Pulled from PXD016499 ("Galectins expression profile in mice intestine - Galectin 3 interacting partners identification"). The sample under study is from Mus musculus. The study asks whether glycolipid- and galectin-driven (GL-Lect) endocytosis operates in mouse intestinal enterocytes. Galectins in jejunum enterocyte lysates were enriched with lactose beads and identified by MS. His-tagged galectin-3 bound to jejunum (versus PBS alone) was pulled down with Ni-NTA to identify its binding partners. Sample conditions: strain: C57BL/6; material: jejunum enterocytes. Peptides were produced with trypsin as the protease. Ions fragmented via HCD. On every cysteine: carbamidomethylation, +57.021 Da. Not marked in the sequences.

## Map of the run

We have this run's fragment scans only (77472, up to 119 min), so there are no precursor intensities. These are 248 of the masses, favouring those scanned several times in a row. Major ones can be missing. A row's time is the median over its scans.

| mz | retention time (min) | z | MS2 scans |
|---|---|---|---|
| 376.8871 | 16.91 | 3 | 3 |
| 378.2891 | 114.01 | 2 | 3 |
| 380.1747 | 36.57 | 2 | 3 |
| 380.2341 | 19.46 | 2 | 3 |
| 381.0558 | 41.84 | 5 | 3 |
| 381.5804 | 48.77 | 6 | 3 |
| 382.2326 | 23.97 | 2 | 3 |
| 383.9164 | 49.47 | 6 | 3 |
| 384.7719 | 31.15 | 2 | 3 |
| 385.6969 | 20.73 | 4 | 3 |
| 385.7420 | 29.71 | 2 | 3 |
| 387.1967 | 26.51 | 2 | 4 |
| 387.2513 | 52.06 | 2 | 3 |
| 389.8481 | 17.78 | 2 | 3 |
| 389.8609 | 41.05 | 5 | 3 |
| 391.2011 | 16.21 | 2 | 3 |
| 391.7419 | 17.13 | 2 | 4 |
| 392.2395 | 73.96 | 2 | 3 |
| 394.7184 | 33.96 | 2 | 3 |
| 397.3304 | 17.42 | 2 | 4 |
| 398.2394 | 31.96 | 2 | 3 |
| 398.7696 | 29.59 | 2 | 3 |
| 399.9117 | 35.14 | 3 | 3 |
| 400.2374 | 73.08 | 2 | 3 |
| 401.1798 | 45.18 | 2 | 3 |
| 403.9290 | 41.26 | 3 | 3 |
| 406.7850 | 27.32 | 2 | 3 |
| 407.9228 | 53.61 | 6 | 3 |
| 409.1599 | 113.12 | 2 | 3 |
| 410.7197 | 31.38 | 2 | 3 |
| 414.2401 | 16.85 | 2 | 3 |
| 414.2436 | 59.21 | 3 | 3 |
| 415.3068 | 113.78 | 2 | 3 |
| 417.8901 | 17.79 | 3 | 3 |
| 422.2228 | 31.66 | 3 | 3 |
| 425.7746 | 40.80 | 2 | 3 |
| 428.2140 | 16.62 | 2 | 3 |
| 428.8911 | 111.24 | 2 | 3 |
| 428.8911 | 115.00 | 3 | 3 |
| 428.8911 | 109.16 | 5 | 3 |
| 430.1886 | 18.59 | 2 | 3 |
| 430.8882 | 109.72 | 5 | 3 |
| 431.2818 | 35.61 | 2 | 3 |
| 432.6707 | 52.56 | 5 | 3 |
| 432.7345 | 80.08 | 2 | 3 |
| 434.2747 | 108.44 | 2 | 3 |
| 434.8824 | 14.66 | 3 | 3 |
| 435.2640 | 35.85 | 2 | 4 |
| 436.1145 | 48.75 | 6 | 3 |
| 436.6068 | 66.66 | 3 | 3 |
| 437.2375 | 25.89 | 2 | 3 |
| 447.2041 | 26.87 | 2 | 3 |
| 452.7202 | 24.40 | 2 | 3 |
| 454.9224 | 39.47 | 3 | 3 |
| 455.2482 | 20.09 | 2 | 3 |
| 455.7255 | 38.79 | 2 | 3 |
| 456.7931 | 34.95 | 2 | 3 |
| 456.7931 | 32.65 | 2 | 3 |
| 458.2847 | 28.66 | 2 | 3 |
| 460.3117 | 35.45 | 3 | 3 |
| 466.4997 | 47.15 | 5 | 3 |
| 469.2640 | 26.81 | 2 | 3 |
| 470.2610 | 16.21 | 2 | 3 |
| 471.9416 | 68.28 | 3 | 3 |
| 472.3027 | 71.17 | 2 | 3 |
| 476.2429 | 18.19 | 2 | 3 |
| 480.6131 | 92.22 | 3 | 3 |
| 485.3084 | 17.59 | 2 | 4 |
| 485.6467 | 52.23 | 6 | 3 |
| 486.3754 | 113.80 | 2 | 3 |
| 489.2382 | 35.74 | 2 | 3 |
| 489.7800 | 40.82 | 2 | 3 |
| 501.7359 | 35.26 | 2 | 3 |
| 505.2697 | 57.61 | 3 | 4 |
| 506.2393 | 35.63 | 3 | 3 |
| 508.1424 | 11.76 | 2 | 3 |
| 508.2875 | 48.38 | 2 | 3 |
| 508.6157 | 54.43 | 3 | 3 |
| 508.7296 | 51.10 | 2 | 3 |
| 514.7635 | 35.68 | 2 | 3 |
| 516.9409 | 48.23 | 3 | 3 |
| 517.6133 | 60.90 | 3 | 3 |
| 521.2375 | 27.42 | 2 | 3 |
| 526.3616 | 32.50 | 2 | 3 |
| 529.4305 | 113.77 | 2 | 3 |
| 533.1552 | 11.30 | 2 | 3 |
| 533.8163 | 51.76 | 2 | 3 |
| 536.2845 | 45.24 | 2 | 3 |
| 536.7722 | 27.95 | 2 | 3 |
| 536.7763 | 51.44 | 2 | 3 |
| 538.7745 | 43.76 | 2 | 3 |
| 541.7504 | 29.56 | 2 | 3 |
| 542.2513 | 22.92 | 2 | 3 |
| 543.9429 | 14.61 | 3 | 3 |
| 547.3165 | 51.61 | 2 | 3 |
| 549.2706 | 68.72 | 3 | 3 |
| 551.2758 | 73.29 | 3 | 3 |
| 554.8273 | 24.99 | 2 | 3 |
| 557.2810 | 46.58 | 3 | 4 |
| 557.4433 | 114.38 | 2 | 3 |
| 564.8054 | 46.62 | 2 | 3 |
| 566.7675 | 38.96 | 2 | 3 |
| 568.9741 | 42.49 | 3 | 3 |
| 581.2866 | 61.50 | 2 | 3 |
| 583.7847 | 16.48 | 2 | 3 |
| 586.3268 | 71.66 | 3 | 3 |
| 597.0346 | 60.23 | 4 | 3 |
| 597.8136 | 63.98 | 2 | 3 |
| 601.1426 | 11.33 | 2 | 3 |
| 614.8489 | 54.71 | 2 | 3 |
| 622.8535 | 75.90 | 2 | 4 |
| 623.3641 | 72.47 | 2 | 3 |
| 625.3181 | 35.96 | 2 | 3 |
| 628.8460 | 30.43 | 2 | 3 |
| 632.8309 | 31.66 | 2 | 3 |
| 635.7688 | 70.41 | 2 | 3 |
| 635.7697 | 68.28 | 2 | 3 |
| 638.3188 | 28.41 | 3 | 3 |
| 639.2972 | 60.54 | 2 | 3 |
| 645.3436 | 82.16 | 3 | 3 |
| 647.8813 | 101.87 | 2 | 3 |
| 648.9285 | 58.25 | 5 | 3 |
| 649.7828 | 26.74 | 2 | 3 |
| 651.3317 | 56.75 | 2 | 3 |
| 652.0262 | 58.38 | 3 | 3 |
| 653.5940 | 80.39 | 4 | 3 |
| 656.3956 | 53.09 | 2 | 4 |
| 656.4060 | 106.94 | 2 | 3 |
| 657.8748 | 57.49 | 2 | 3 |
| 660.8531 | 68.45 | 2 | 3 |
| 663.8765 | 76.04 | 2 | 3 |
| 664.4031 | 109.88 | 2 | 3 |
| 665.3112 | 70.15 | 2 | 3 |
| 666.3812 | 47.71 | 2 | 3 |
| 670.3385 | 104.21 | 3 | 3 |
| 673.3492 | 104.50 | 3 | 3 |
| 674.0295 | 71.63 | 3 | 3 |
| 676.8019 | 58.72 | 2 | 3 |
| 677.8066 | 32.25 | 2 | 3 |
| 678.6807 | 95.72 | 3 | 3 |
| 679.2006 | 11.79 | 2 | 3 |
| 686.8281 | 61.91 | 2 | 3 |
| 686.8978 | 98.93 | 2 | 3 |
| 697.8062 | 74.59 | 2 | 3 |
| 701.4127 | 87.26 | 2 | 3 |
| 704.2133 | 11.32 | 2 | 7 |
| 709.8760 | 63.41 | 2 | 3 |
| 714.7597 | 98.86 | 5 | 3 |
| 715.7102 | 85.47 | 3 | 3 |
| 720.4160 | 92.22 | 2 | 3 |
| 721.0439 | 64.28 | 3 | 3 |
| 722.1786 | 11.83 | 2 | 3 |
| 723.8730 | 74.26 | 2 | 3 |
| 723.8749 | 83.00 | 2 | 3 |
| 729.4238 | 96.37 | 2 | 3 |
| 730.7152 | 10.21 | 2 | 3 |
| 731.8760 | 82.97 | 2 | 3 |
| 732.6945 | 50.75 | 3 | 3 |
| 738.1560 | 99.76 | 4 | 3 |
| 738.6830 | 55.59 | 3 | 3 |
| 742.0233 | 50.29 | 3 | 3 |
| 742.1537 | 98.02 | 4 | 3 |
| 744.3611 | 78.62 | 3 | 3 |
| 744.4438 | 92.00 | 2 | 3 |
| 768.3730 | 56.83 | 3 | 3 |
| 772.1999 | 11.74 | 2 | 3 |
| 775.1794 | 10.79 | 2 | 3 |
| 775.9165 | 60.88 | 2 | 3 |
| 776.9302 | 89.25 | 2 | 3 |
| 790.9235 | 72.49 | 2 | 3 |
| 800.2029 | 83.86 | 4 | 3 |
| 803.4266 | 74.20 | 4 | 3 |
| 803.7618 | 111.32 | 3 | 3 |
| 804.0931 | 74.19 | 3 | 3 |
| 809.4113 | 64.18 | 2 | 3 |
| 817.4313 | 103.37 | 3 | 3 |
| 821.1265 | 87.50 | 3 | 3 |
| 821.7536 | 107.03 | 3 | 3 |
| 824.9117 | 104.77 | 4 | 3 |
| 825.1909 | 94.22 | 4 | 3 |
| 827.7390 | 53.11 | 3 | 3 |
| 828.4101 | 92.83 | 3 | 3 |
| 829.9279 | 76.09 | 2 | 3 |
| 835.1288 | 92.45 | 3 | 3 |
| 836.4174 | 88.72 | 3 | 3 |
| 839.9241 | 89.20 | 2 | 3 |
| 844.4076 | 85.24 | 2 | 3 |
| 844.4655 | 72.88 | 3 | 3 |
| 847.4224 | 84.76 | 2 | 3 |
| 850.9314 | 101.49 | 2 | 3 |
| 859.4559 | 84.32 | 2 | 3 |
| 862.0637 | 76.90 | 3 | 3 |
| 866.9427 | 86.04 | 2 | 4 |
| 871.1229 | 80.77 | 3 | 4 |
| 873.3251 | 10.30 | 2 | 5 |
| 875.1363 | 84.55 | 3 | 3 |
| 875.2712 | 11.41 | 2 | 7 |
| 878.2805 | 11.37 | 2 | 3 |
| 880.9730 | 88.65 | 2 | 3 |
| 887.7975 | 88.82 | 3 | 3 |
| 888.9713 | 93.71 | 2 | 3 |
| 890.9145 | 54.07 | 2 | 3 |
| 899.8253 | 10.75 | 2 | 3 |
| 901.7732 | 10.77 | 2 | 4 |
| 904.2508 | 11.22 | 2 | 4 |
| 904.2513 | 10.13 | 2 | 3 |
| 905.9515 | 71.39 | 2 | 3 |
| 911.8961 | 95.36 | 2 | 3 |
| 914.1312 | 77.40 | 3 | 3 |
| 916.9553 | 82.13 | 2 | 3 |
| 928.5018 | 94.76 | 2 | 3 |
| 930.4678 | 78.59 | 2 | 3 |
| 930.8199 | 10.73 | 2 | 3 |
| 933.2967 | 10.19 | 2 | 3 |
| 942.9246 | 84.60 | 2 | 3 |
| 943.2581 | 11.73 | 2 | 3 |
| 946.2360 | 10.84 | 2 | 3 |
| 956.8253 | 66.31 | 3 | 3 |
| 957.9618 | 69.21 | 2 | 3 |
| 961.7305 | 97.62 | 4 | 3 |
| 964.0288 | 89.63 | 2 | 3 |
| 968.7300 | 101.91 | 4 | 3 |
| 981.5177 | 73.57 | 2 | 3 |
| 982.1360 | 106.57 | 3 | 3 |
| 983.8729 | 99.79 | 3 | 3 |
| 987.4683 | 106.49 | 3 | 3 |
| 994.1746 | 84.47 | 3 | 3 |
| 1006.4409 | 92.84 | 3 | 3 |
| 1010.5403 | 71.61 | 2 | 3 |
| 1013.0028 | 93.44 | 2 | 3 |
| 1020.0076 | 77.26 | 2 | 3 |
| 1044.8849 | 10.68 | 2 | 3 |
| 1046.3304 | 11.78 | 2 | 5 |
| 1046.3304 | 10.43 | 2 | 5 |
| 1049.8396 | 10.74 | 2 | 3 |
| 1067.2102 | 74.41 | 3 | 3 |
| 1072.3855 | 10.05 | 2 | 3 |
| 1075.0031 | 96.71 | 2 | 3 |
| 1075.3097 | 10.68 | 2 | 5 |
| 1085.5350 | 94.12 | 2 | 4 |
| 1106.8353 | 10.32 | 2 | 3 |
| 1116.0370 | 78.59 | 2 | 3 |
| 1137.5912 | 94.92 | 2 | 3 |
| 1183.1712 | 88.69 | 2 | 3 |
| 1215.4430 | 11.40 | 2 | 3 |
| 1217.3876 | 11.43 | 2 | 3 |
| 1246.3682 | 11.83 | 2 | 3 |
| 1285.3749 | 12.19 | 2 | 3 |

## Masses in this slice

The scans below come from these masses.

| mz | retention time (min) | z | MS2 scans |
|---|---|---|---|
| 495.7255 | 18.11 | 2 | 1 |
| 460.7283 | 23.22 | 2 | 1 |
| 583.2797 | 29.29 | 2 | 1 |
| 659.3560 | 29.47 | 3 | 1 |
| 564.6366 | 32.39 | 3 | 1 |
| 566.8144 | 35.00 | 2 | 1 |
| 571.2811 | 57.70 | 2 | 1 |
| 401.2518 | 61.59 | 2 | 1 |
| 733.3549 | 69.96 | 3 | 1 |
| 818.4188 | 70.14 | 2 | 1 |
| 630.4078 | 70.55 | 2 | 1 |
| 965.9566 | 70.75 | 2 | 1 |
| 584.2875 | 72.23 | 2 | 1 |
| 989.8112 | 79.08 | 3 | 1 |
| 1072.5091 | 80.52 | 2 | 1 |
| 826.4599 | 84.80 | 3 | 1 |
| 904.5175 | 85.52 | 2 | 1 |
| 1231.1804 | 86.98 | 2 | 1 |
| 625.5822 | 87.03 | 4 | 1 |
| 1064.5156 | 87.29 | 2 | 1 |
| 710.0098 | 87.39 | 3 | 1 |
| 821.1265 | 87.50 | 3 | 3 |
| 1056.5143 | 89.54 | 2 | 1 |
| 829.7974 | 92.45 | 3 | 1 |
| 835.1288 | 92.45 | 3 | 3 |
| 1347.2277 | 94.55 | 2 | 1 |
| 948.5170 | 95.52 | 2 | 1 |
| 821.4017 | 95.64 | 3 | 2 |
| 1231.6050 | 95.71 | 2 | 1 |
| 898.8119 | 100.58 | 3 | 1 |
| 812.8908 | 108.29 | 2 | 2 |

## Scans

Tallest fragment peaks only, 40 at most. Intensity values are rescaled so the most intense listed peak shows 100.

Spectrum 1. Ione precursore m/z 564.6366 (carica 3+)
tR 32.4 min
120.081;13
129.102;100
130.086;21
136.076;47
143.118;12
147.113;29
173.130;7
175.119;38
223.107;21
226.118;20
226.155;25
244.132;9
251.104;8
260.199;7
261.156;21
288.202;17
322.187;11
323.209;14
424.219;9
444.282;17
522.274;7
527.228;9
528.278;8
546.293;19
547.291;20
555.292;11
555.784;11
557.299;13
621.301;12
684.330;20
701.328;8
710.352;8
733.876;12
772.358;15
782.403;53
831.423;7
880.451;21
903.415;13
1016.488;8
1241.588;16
Call: KPPKPQLMANYYNK - confident
Marked peaks:
y1-H2O 129.102
y1-NH3 130.086
immonium Y 136.076
y1 147.113
int PQ 226.118
b2 226.155
y2-NH3 244.132
y2 261.156
b3 323.209
y3 424.219
y10++ 621.301
y5 701.328
y12++ 733.876
y6 772.358
y13++ 782.403
y8 1016.488
y10 1241.588

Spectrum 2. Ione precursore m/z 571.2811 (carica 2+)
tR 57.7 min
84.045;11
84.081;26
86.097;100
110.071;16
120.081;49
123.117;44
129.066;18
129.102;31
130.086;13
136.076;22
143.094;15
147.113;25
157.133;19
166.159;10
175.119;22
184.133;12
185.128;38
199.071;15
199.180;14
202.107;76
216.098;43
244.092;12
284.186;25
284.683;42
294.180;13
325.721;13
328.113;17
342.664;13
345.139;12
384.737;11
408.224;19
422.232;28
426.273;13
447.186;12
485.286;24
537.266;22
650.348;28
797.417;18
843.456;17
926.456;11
Call: TNEFLENFK - confident
Marked peaks:
immonium E-H2O 84.045
immonium K-NH3 84.081
immonium L/I 86.097
immonium F 120.081
y1-H2O 129.102
y1-NH3 130.086
y1 147.113
b2-NH3 199.071
b2 216.098
y2 294.180
b3-NH3 328.113
b3 345.139
y3 408.224
y4 537.266
y5 650.348
y6 797.417
y7 926.456

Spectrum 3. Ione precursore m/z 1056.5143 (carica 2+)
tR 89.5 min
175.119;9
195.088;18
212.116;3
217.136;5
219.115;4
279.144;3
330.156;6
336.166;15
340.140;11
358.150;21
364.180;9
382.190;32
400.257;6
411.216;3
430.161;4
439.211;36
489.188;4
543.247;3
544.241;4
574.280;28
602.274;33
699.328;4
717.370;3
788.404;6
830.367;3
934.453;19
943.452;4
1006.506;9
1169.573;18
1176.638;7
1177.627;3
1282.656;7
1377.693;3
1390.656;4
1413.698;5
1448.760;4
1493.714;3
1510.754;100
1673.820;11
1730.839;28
Call: MIHGYPMIYAFALNWER - confident
Marked peaks:
y1 175.119
int HG 195.088
a2 217.136
int HGY 358.150
b3-H2O 364.180
b3 382.190
a4 411.216
b4 439.211
a5 574.280
b5 602.274
b6 699.328
y5 717.370
y6 788.404
b7 830.367
y15++ 934.453
b8 943.452
y8 1006.506
y9 1169.573
y10 1282.656
y11 1413.698
y12-NH3 1493.714
y12 1510.754
y13 1673.820
y14 1730.839

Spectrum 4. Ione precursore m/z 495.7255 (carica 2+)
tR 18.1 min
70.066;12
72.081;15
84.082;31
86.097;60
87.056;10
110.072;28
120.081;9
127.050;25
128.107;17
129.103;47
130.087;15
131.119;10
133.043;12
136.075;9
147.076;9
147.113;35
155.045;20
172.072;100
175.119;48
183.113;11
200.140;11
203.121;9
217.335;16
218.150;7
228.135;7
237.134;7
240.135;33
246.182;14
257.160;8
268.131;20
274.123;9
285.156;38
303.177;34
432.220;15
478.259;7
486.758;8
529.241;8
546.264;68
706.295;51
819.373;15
Call: GNLCNEQR - confident
Marked peaks:
immonium L/I 86.097
immonium N 87.056
immonium C(cam) 133.043
b2-NH3 155.045
b2 172.072
y1 175.119
int NL-CO 200.140
int NL 228.135
a3 257.160
b3-NH3 268.131
int LC 274.123
b3 285.156
y2 303.177
y3 432.220
y4-NH3 529.241
y4 546.264
y5 706.295
y6 819.373

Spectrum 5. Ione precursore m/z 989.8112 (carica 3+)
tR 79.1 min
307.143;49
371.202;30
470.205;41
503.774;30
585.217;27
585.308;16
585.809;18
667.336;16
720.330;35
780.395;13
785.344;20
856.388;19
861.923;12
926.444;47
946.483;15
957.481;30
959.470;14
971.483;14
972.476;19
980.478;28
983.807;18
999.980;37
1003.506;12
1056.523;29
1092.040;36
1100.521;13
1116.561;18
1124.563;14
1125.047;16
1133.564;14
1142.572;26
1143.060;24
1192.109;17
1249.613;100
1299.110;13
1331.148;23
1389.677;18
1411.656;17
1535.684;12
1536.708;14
Call: RVDAYDRPELSLGSYEFLATVDYCK - confident
Marked peaks:
y2 307.143
b3 371.202
y3 470.205
b6 720.330
b14++ 780.395
y6 785.344
y7 856.388
b15++ 861.923
b16++ 926.444
precursor-H2O+++ 983.807
b17++ 999.980
b18++ 1056.523
b19++ 1092.040
y19++ 1124.563
b20-H2O++ 1133.564
b20++ 1142.572
b21++ 1192.109
b22++ 1249.613
y22++ 1299.110
b23++ 1331.148
y13-NH3 1535.684

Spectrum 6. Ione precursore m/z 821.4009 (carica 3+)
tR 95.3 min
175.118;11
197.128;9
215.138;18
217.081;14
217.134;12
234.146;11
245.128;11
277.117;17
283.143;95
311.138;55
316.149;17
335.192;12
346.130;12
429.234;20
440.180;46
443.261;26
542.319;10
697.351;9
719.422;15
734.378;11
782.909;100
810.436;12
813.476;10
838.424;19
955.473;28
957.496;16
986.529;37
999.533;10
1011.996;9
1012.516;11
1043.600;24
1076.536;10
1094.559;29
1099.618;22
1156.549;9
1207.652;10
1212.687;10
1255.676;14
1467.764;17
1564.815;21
Call: YFEITDEPPYIHFLNTFTSK - confident
Marked peaks:
int IT-H2O 197.128
int IT 215.138
int TD 217.081
y2 234.146
int FE 277.117
a2 283.143
b2 311.138
y3 335.192
b3 440.180
y6 697.351
y12++ 734.378
y13++ 782.909
y7 810.436
y14-H2O++ 838.424
y16++ 955.473
y8 957.496
y18++ 1076.536
y9 1094.559
y10 1207.652
y12 1467.764
y13 1564.815

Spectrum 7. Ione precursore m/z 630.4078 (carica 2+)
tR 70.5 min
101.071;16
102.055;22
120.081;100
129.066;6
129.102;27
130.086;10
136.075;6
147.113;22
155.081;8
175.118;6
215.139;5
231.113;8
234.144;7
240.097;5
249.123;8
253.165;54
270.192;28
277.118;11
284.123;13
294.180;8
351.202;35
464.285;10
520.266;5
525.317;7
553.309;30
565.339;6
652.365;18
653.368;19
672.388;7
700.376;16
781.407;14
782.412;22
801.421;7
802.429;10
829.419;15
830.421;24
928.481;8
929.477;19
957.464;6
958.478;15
Call: KFLLNLAIISK - tentative
Marked peaks:
immonium F 120.081
y1-H2O 129.102
y1-NH3 130.086
y1 147.113
y2 234.144
Probably mixed in: IRPGEFEQFESTIGFK [z=3] - b2 270.192, y2 294.180, y3 351.202, y4 464.285, b5 553.309, y6 652.365, b6 700.376, y7 781.407, b7 829.419, y8 928.481

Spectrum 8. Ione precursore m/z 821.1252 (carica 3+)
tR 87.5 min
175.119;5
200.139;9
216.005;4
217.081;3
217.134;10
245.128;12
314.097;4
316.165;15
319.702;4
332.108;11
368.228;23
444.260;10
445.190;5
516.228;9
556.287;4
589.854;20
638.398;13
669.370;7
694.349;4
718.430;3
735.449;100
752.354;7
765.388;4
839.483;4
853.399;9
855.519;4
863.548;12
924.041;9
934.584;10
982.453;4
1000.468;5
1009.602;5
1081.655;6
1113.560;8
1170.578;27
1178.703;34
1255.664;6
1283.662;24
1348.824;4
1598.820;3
Call: DTDIAVHTFLGIPFAKPPVGPLR - confident
Marked peaks:
y1 175.119
int AK 200.139
b2 217.081
int PF-CO 217.134
int PF 245.128
b3-H2O 314.097
int PFA 316.165
y6++ 319.702
b3 332.108
y7++ 368.228
int PFAK 444.260
b4 445.190
b5 516.228
y11++ 589.854
y6 638.398
y7-NH3 718.430
y7 735.449
b7 752.354
b8 853.399
y8 863.548
y17++ 924.041
y9 934.584
b9-H2O 982.453
b9 1000.468
y10 1081.655
b10 1113.560
b11 1170.578
y11 1178.703
a12 1255.664
b12 1283.662
y13 1348.824
b15 1598.820

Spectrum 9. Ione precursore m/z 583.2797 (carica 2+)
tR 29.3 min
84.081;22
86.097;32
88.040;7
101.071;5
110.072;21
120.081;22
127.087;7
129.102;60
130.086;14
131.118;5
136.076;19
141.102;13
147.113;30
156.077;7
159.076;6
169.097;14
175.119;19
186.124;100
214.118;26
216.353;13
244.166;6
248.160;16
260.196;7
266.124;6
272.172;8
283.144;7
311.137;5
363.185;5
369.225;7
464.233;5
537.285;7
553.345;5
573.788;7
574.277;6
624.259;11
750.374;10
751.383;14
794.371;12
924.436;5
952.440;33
Call: NVGTGLCTDTK - confident
Marked peaks:
immonium K-NH3 84.081
immonium L/I 86.097
immonium D 88.040
y1-H2O 129.102
y1-NH3 130.086
y1 147.113
int GT 159.076
a2 186.124
b2 214.118
y2 248.160
y3 363.185
y4 464.233
precursor-H2O++ 574.277
y5 624.259
y7 794.371
y9 952.440

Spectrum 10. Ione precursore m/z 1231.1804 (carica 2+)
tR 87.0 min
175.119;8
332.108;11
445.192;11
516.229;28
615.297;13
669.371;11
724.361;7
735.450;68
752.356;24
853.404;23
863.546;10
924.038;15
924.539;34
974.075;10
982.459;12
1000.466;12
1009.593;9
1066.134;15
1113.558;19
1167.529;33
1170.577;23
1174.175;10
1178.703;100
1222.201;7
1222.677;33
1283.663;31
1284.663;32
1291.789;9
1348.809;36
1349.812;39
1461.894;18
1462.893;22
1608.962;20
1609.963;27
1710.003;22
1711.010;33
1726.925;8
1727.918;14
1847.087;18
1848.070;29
The same neutral mass as scan 8, at another charge. Shared peaks include scan 8's b11, b12, y1, y7, y8, y11, y13 and y17++.
Call: DTDIAVHTFLGIPFAKPPVGPLR - confident
Marked peaks:
y1 175.119
b3 332.108
b4 445.192
b5 516.229
b6 615.297
a7 724.361
y7 735.450
b7 752.356
b8 853.404
y8 863.546
y17++ 924.038
y17++ iso1 924.539
b9-H2O 982.459
b9 1000.466
b10 1113.558
b11 1170.577
y11 1178.703
precursor-NH3++ 1222.677
b12 1283.663
b12 iso1 1284.663
y12 1291.789
y13 1348.809
y13 iso1 1349.812
y14 1461.894
y14 iso1 1462.893
y15 1608.962
y15 iso1 1609.963
y16 1710.003
y16 iso1 1711.010
b16 1726.925
b16 iso1 1727.918

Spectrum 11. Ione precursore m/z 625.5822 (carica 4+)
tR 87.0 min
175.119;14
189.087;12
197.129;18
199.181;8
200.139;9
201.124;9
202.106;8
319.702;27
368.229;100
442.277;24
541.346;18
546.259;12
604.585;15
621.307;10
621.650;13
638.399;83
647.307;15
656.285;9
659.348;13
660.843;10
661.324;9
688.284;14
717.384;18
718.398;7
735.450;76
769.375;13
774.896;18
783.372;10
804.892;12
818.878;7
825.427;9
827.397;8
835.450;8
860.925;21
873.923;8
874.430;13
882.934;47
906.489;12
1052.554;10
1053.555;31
Call: DTDIAVHTFLGIPFAKPPVGPLR with a calcium ion in place of two protons (+37.947 Da) (unlocalised) - tentative
Marked peaks:
y1 175.119
a2 189.087
int PV 197.129
int AK 200.139
y6++ 319.702
y7++ 368.229
y4 442.277
y5 541.346
b17+++ 621.307
y6 638.399
y7 735.450
b14++ 783.372
b15++ 818.878
b16-H2O++ 873.923
b16-NH3++ 874.430
b16++ 882.934

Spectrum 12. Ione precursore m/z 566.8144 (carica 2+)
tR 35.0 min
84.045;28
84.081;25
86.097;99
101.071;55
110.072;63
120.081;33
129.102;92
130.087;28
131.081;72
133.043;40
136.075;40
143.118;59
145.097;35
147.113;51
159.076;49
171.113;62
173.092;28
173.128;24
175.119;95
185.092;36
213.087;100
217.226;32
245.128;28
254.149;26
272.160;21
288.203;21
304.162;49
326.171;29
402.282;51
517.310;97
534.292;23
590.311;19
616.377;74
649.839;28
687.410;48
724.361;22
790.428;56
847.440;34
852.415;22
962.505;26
Call: VATASLDQTVK - confident
Marked peaks:
immonium Q-NH3 84.045
immonium K-NH3 84.081
immonium L/I 86.097
immonium Q 101.071
y1-H2O 129.102
y1-NH3 130.087
a2 143.118
y1 147.113
b2 171.113
b3-H2O 254.149
b3 272.160
y5 590.311
y7 790.428
y9 962.505

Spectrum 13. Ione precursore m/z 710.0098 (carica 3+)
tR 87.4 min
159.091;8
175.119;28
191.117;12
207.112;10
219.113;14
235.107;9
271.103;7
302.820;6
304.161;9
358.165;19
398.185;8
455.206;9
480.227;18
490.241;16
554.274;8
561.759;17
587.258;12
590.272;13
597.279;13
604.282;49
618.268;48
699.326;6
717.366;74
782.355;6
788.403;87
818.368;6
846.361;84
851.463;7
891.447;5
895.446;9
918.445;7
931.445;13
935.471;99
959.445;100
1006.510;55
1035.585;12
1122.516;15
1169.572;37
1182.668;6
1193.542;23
Against scan 3, this peptide measures about 15.99 Da heavier. Shared peaks include that scan's y1, y5, y6, y8 and y9. Shifted by that mass: that scan's b3 to 398.185, b4 to 455.206, b5 to 618.268, b7 to 846.361, b8 to 959.445.
Call: M[+15.9949]IHGYPMIYAFALNWER - confident
Marked peaks:
immonium W 159.091
y1 175.119
int AF-CO 191.117
int YA-CO 207.112
int AF 219.113
int YA 235.107
y2 304.161
b6++ 358.165
b3 398.185
b4 455.206
b8++ 480.227
y3 490.241
b5-CH4SO 554.274
b9++ 561.759
y4-NH3 587.258
a5 590.272
b10++ 597.279
y4 604.282
b5 618.268
y5 717.366
y6 788.403
a7 818.368
b7 846.361
b8-CH4SO 895.446
y7-NH3 918.445
a8 931.445
y7 935.471
b8 959.445
y8 1006.510
b9 1122.516
y9 1169.572
b10 1193.542

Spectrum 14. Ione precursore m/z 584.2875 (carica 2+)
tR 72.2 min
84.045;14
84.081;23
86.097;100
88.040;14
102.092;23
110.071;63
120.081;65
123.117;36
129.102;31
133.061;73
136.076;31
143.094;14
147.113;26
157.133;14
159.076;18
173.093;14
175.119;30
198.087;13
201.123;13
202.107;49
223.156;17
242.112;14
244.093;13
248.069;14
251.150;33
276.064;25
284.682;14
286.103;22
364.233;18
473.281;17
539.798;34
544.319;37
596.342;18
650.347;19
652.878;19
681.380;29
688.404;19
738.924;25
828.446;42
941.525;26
Call: unidentified

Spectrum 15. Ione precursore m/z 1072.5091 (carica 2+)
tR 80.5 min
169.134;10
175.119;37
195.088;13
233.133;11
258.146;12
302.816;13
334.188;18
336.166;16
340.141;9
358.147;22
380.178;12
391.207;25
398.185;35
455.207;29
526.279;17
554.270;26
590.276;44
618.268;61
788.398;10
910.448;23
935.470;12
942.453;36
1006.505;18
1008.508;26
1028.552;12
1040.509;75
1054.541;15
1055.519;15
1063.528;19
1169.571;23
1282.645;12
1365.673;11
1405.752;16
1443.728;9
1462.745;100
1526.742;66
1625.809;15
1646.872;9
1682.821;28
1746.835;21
Relative to scan 13, the neutral mass is about 16.00 Da heavier. The peaks in common include that scan's b3, b4, b5, y1, y6, y7, y8 and y9.
Call: M[+15.9949]IHGYPM[+15.9949]IYAFALNWER - confident
Marked peaks:
y1 175.119
a2 233.133
b3-CH4SO 334.188
int HGY 358.147
b3-H2O 380.178
b4-CH4SO 391.207
b3 398.185
b4 455.207
b5-CH4SO 554.270
a5 590.276
b5 618.268
y6 788.398
y15-CH4SO++ 910.448
y7 935.470
y15++ 942.453
y8 1006.505
precursor-CH4SO++ 1040.509
y9 1169.571
y10 1282.645
y12-CH4SO 1462.745
y12 1526.742
y13-CH4SO 1625.809
y14-CH4SO 1682.821
y14 1746.835

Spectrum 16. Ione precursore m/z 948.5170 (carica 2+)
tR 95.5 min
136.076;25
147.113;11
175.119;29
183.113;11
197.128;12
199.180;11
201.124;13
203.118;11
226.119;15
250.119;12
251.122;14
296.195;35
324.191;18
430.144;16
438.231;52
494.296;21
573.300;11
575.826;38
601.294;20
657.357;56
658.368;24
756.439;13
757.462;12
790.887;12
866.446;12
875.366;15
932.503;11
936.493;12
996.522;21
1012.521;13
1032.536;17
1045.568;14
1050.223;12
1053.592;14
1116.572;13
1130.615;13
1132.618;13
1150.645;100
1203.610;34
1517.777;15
Call: none found

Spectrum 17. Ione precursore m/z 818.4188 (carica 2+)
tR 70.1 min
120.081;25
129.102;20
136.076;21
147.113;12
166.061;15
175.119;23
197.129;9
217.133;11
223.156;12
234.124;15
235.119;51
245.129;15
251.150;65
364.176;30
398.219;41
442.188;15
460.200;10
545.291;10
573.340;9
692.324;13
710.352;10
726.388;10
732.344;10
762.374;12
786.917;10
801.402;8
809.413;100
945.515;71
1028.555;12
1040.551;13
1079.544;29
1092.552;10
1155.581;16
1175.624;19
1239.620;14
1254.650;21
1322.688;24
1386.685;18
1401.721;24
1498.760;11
Call: HPFVDSNLLYQFR - confident
Marked peaks:
immonium F 120.081
immonium Y 136.076
y1 175.119
b2 235.119
b3-H2O 364.176
y5 726.388
precursor-H2O++ 809.413
y8 1040.551
y9 1155.581
y10 1254.650
y11 1401.721
y12 1498.760

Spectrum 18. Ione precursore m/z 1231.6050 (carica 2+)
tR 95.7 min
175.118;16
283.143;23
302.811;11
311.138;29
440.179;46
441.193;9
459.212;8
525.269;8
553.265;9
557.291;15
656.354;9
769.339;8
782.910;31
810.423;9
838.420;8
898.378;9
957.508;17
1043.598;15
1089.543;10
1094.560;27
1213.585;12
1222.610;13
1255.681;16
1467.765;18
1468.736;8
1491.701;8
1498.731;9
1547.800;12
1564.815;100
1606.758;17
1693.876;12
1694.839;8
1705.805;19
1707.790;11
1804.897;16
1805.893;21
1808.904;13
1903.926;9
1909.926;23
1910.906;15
Same neutral mass as scan 6, in a different charge state and at about the same time. Recurring here: that scan's b2, b3, y7, y8, y9, y12, y13 and y13++.
Call: YFEITDEPPYIHFLNTFTSK - confident
Marked peaks:
a2 283.143
b2 311.138
b3 440.179
a4 525.269
b4 553.265
b6 769.339
y13++ 782.910
y7 810.423
y14-H2O++ 838.420
b7 898.378
y8 957.508
y9 1094.560
y12 1467.765
y13-NH3 1547.800
y13 1564.815
y14 1693.876
y15 1808.904
y16 1909.926

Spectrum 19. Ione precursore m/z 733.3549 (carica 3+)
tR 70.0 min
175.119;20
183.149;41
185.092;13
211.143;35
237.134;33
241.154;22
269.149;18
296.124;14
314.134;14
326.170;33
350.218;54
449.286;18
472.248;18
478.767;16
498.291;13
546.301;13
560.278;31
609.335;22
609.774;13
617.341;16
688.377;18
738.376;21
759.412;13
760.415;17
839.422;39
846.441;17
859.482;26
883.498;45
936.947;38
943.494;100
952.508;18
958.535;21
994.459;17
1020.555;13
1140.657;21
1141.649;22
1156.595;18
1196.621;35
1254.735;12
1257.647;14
Call: [+26.0157]-IADPEHDHTGFLTEYVATR - leaning
Marked peaks:
y1 175.119
a2 183.149
b2 211.143
b3 326.170
y5 609.335
y6 738.376
y7 839.422
y16++ 936.947
y8 952.508
y17++ 994.459
y10 1156.595
y11 1257.647

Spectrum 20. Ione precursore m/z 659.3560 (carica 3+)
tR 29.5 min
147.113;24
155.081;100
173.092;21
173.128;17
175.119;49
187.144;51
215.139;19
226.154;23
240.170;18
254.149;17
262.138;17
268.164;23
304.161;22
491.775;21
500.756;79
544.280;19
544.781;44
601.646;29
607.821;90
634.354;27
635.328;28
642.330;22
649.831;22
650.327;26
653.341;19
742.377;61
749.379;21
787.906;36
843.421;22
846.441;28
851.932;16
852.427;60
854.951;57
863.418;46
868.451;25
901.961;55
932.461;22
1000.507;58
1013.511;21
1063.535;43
Call: GPLPKPHSVSLNDTETRK - fairly confident
Marked peaks:
y1 147.113
b2 155.081
a3 240.170
b3 268.164
b10-H2O++ 491.775
y5 634.354
y13++ 742.377
y6 749.379
y15-NH3++ 846.441
y15++ 854.951
y7 863.418
y9 1063.535

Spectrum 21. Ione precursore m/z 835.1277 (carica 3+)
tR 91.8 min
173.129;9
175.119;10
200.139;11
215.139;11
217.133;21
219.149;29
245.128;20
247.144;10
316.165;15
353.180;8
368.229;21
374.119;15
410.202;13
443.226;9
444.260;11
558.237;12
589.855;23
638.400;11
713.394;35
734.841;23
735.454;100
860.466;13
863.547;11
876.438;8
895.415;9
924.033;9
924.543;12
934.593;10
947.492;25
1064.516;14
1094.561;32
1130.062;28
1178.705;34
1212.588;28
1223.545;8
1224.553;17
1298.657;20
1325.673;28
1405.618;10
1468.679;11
Compared with scan 8, the neutral mass is about 42.01 Da heavier. Shared peaks include that scan's y1, y6, y7, y7++, y8, y11, y11++ and y17++. Moved by the same mass: that scan's b3 to 374.119, b5 to 558.237, b8 to 895.415, b11 to 1212.588, b12 to 1325.673.
Call: [+42.0106]-DTDIAVHTFLGIPFAKPPVGPLR - leaning
Marked peaks:
y1 175.119
int AK 200.139
int PF-CO 217.133
int PF 245.128
int PFA 316.165
y7++ 368.229
b3 374.119
int PFAK 444.260
b5 558.237
y11++ 589.855
y6 638.400
y7 735.454
y8 863.547
b8 895.415
y17++ 924.033
y17++ iso1 924.543
y11 1178.705
b11 1212.588
b12 1325.673

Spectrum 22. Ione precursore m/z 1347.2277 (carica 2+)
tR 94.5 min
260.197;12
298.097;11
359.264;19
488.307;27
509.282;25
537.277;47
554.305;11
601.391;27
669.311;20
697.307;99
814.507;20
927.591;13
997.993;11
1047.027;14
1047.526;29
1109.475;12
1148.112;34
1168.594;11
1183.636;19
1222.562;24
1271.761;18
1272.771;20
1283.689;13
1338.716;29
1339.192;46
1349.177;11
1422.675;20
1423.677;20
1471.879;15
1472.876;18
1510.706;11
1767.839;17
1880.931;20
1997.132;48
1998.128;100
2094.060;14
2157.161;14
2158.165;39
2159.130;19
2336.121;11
Call: GASIAHCPNSNLSLSSGLLNVLEVLK - fairly confident
Marked peaks:
y2 260.197
int HC 298.097
y3 359.264
y4 488.307
a6 509.282
b6 537.277
y5 601.391
a7 669.311
b7 697.307
y7 814.507
y8 927.591
b21++ 1047.027
b21++ iso1 1047.526
b11 1109.475
b12 1222.562
y12 1271.761
y12 iso1 1272.771
precursor-NH3++ 1338.716
b14 1422.675
b14 iso1 1423.677
y14 1471.879
y14 iso1 1472.876
y19 1997.132
y19 iso1 1998.128
y20 2157.161

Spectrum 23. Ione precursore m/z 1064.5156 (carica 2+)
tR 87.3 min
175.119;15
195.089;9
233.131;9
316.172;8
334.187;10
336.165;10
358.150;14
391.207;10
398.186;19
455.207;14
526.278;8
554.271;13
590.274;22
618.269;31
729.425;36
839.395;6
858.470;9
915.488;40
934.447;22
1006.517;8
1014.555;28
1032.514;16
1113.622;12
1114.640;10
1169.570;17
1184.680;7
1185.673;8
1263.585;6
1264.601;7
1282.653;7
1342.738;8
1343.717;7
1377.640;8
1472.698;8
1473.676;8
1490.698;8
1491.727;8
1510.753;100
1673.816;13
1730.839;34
The same neutral mass as scan 13, at another charge and at about the same time. Shared peaks include scan 13's b3, b4, b5, y1, y8 and y9.
Call: M[+15.9949]IHGYPMIYAFALNWER - confident
Marked peaks:
y1 175.119
int HG 195.089
a2 233.131
b3-CH4SO 334.187
int HGY 358.150
b4-CH4SO 391.207
b3 398.186
b4 455.207
b5-CH4SO 554.271
a5 590.274
b5 618.269
y15++ 934.447
y8 1006.517
precursor-CH4SO++ 1032.514
y9 1169.570
y10 1282.653
y12 1510.753
y13 1673.816
y14 1730.839
Probably mixed in: ILTVEDHYYEGGIGEAVSAAVVGEPGVTVTR [z=3] - y7 729.425, y8 858.470, y9 915.488, y10 1014.555, y11 1113.622, b10 1263.585, y14 1342.738, b12 1377.640

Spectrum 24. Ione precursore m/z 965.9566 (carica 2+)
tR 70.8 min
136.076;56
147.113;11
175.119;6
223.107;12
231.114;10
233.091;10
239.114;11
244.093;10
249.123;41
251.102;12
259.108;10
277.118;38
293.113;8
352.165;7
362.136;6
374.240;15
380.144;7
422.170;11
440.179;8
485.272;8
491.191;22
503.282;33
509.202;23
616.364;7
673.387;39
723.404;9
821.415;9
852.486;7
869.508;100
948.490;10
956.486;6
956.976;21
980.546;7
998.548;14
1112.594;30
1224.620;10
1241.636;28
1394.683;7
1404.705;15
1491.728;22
Call: EFYSYENEPVGIENLK - confident
Marked peaks:
immonium Y 136.076
y1 147.113
int YS-CO 223.107
int YS-H2O 233.091
int EN 244.093
a2 249.123
int YS 251.102
b2-H2O 259.108
b2 277.118
int YE 293.113
int SYE-H2O 362.136
y3 374.240
int SYE 380.144
b3-H2O 422.170
b3 440.179
y4-H2O 485.272
y4 503.282
b4-H2O 509.202
y5 616.364
y6 673.387
y8-NH3 852.486
y8 869.508
y9-H2O 980.546
y9 998.548
y10 1112.594
y11-NH3 1224.620
y11 1241.636
y12 1404.705
y13 1491.728

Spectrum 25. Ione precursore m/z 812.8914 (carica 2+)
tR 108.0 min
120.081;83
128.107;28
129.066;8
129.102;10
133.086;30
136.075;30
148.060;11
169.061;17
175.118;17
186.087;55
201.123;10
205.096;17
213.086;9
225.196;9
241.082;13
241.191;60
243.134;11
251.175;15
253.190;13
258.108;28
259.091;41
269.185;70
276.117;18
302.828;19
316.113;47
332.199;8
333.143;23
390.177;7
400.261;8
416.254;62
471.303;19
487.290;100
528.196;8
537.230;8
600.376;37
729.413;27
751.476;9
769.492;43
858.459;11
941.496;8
Call: [+42.0106]-LLFAIEETEGFGQE - fairly confident
Marked peaks:
immonium F 120.081
a1 128.107
y1 148.060
int GQ 186.087
int GF 205.096
a2 241.191
int IE 243.134
b2-H2O 251.175
y2-H2O 258.108
y2-NH3 259.091
b2 269.185
y2 276.117
y3-NH3 316.113
int LFA 332.199
y3 333.143
int GFGQ 390.177
b3 416.254
b4 487.290
y5 537.230
b5 600.376
b6 729.413
b7 858.459
b8-H2O 941.496

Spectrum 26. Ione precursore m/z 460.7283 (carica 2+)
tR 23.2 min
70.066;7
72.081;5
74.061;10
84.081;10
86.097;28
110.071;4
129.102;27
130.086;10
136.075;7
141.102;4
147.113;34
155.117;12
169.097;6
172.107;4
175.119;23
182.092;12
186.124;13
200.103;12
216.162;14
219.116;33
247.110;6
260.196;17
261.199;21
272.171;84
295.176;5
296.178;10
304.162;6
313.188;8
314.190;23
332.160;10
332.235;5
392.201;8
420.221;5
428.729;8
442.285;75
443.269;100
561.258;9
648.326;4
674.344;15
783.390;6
Call: M[+15.9949]VLEQER - confident
Marked peaks:
immonium V 72.081
immonium L/I 86.097
y1 175.119
a2 219.116
b2 247.110
y2 304.162
precursor-CH4SO++ 428.729
y4 561.258
y5 674.344

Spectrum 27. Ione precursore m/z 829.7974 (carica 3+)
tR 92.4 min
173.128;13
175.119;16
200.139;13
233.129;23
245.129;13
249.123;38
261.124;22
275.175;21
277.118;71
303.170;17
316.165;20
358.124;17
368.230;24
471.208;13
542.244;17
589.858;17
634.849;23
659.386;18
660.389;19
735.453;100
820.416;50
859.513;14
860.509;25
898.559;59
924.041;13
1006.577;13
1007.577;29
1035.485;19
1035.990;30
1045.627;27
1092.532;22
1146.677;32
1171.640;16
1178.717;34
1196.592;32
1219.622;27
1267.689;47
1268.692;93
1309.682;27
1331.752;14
Call: unidentified

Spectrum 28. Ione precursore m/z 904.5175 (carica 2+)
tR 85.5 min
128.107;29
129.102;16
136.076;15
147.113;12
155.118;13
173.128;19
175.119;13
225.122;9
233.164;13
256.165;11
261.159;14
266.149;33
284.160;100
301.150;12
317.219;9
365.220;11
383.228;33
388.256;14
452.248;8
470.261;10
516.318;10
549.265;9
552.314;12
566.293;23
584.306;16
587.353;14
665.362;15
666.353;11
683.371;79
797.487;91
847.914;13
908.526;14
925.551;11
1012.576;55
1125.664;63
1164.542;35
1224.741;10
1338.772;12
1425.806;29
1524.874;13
Call: [+42.0106]-LQVSNVLSQPLAQAAVK - tentative
Marked peaks:
a1 128.107
y1-H2O 129.102
y1 147.113
a2 256.165
b2-H2O 266.149
b2 284.160
int VSN 301.150
y3 317.219
b3-H2O 365.220
b3 383.228
y4 388.256
b4-H2O 452.248
b4 470.261
y5 516.318
int PLAQAA 552.314
b5-H2O 566.293
b5 584.306
y6 587.353
b6-H2O 665.362
b6-NH3 666.353
b6 683.371
y8 797.487
y9-NH3 908.526
y9 925.551
y10 1012.576
y11 1125.664
y12 1224.741
y13 1338.772
y14 1425.806
y15 1524.874

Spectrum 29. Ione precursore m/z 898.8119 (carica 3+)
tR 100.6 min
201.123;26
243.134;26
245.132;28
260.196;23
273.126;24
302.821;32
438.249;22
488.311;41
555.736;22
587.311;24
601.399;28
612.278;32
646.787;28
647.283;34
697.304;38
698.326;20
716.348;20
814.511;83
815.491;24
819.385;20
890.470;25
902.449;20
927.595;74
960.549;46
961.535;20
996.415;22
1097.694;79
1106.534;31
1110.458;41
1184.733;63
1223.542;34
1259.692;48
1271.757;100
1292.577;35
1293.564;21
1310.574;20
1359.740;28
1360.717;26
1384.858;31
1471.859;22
Relative to scan 22, the neutral mass is about 0.97 Da heavier. The peaks in common include scan 22's b7, y2, y4, y5, y7, y8, y12 and y14. Shifted by that mass: scan 22's b11 to 1110.458, b12 to 1223.542.
Call: GASIAHCPN[+0.9840]SNLSLSSGLLNVLEVLK - leaning; GASIAHCPNSN[+0.9840]LSLSSGLLNVLEVLK - doubtful
The fragments leave the site open.
Marked peaks (best match):
int SI 201.123
int LE 243.134
y2 260.196
y4 488.311
b11++ 555.736
y5 601.399
b12++ 612.278
b13-H2O++ 646.787
b13-NH3++ 647.283
b7 697.304
y7 814.511
y8 927.595
b10 996.415
y10 1097.694
b11 1110.458
y11 1184.733
b12 1223.542
y12 1271.757
b13-H2O 1292.577
b13-NH3 1293.564
b13 1310.574
y13 1384.858
y14 1471.859

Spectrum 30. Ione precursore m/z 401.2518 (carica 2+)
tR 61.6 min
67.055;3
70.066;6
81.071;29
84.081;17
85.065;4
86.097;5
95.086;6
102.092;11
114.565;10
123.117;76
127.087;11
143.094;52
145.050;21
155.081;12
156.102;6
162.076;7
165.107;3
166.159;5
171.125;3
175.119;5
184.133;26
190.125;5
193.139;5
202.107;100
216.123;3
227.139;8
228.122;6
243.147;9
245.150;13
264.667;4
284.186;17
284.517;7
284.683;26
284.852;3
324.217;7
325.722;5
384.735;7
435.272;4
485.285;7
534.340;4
Call: GPLVFLR - fairly confident
Marked peaks:
immonium P 70.066
immonium L/I 86.097
a2 127.087
b2 155.081
y1 175.119
y5++ 324.217
y3 435.272
y4 534.340

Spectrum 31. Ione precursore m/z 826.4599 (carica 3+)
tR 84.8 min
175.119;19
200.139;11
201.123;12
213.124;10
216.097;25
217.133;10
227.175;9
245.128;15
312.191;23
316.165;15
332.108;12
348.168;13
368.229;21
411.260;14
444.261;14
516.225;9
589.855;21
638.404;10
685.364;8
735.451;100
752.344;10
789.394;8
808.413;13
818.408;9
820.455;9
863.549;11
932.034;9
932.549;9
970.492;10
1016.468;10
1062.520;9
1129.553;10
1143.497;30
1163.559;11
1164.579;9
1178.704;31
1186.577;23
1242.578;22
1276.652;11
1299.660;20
Relative to scan 8, this peptide measures about 16.00 Da heavier. The peaks in common include that scan's b5, y1, y6, y7, y7++, y8, y11 and y11++. Shifted by that mass, divided by the ion's charge: that scan's b9 to 1016.468, b10 to 1129.553, b11 to 1186.577, b12 to 1299.660, y17++ to 932.034.
Call: DTDIAVH[+15.9949]TFLGIPFAKPPVGPLR - leaning
Marked peaks:
y1 175.119
int AK 200.139
int PF-CO 217.133
int PF 245.128
int PFA 316.165
b3 332.108
y7++ 368.229
int PFAK 444.261
b5 516.225
y11++ 589.855
y6 638.404
y7 735.451
precursor-H2O+++ 820.455
y8 863.549
y17++ 932.034
b9 1016.468
b10 1129.553
y11 1178.704
b11 1186.577
b12 1299.660

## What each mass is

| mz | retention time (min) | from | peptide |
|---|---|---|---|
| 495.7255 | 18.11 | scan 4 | GNLCNEQR |
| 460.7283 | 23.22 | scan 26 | M[+15.9949]VLEQER |
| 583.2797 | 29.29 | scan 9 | NVGTGLCTDTK |
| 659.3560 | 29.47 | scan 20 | GPLPKPHSVSLNDTETRK |
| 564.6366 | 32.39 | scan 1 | KPPKPQLMANYYNK |
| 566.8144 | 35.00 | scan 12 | VATASLDQTVK |
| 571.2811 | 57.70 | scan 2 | TNEFLENFK |
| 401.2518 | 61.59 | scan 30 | GPLVFLR |
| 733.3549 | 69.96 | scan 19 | [+26.0157]-IADPEHDHTGFLTEYVATR (uncertain) |
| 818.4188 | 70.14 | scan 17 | HPFVDSNLLYQFR |
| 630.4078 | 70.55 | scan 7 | KFLLNLAIISK (uncertain) |
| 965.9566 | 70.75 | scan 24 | EFYSYENEPVGIENLK |
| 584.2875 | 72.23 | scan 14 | unknown |
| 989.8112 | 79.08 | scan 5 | RVDAYDRPELSLGSYEFLATVDYCK |
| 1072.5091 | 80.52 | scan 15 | M[+15.9949]IHGYPM[+15.9949]IYAFALNWER |
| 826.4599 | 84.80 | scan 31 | DTDIAVH[+15.9949]TFLGIPFAKPPVGPLR (uncertain) |
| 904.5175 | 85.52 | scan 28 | [+42.0106]-LQVSNVLSQPLAQAAVK (uncertain) |
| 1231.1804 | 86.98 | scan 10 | DTDIAVHTFLGIPFAKPPVGPLR |
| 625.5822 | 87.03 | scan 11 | DTDIAVHTFLGIPFAKPPVGPLR with a calcium ion in place of two protons (+37.947 Da); the site is not settled (only a guess) |
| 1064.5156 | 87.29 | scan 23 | M[+15.9949]IHGYPMIYAFALNWER |
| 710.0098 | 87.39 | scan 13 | M[+15.9949]IHGYPMIYAFALNWER |
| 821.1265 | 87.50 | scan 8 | DTDIAVHTFLGIPFAKPPVGPLR |
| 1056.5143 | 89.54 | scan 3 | MIHGYPMIYAFALNWER |
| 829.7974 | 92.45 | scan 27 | unknown |
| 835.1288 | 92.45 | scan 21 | [+42.0106]-DTDIAVHTFLGIPFAKPPVGPLR (uncertain) |
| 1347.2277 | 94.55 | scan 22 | GASIAHCPNSNLSLSSGLLNVLEVLK |
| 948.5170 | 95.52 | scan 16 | unknown |
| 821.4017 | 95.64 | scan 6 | YFEITDEPPYIHFLNTFTSK |
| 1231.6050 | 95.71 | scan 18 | YFEITDEPPYIHFLNTFTSK |
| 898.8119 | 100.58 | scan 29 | GASIAHCPN[+0.9840]SNLSLSSGLLNVLEVLK (site uncertain) |
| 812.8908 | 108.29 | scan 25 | [+42.0106]-LLFAIEETEGFGQE |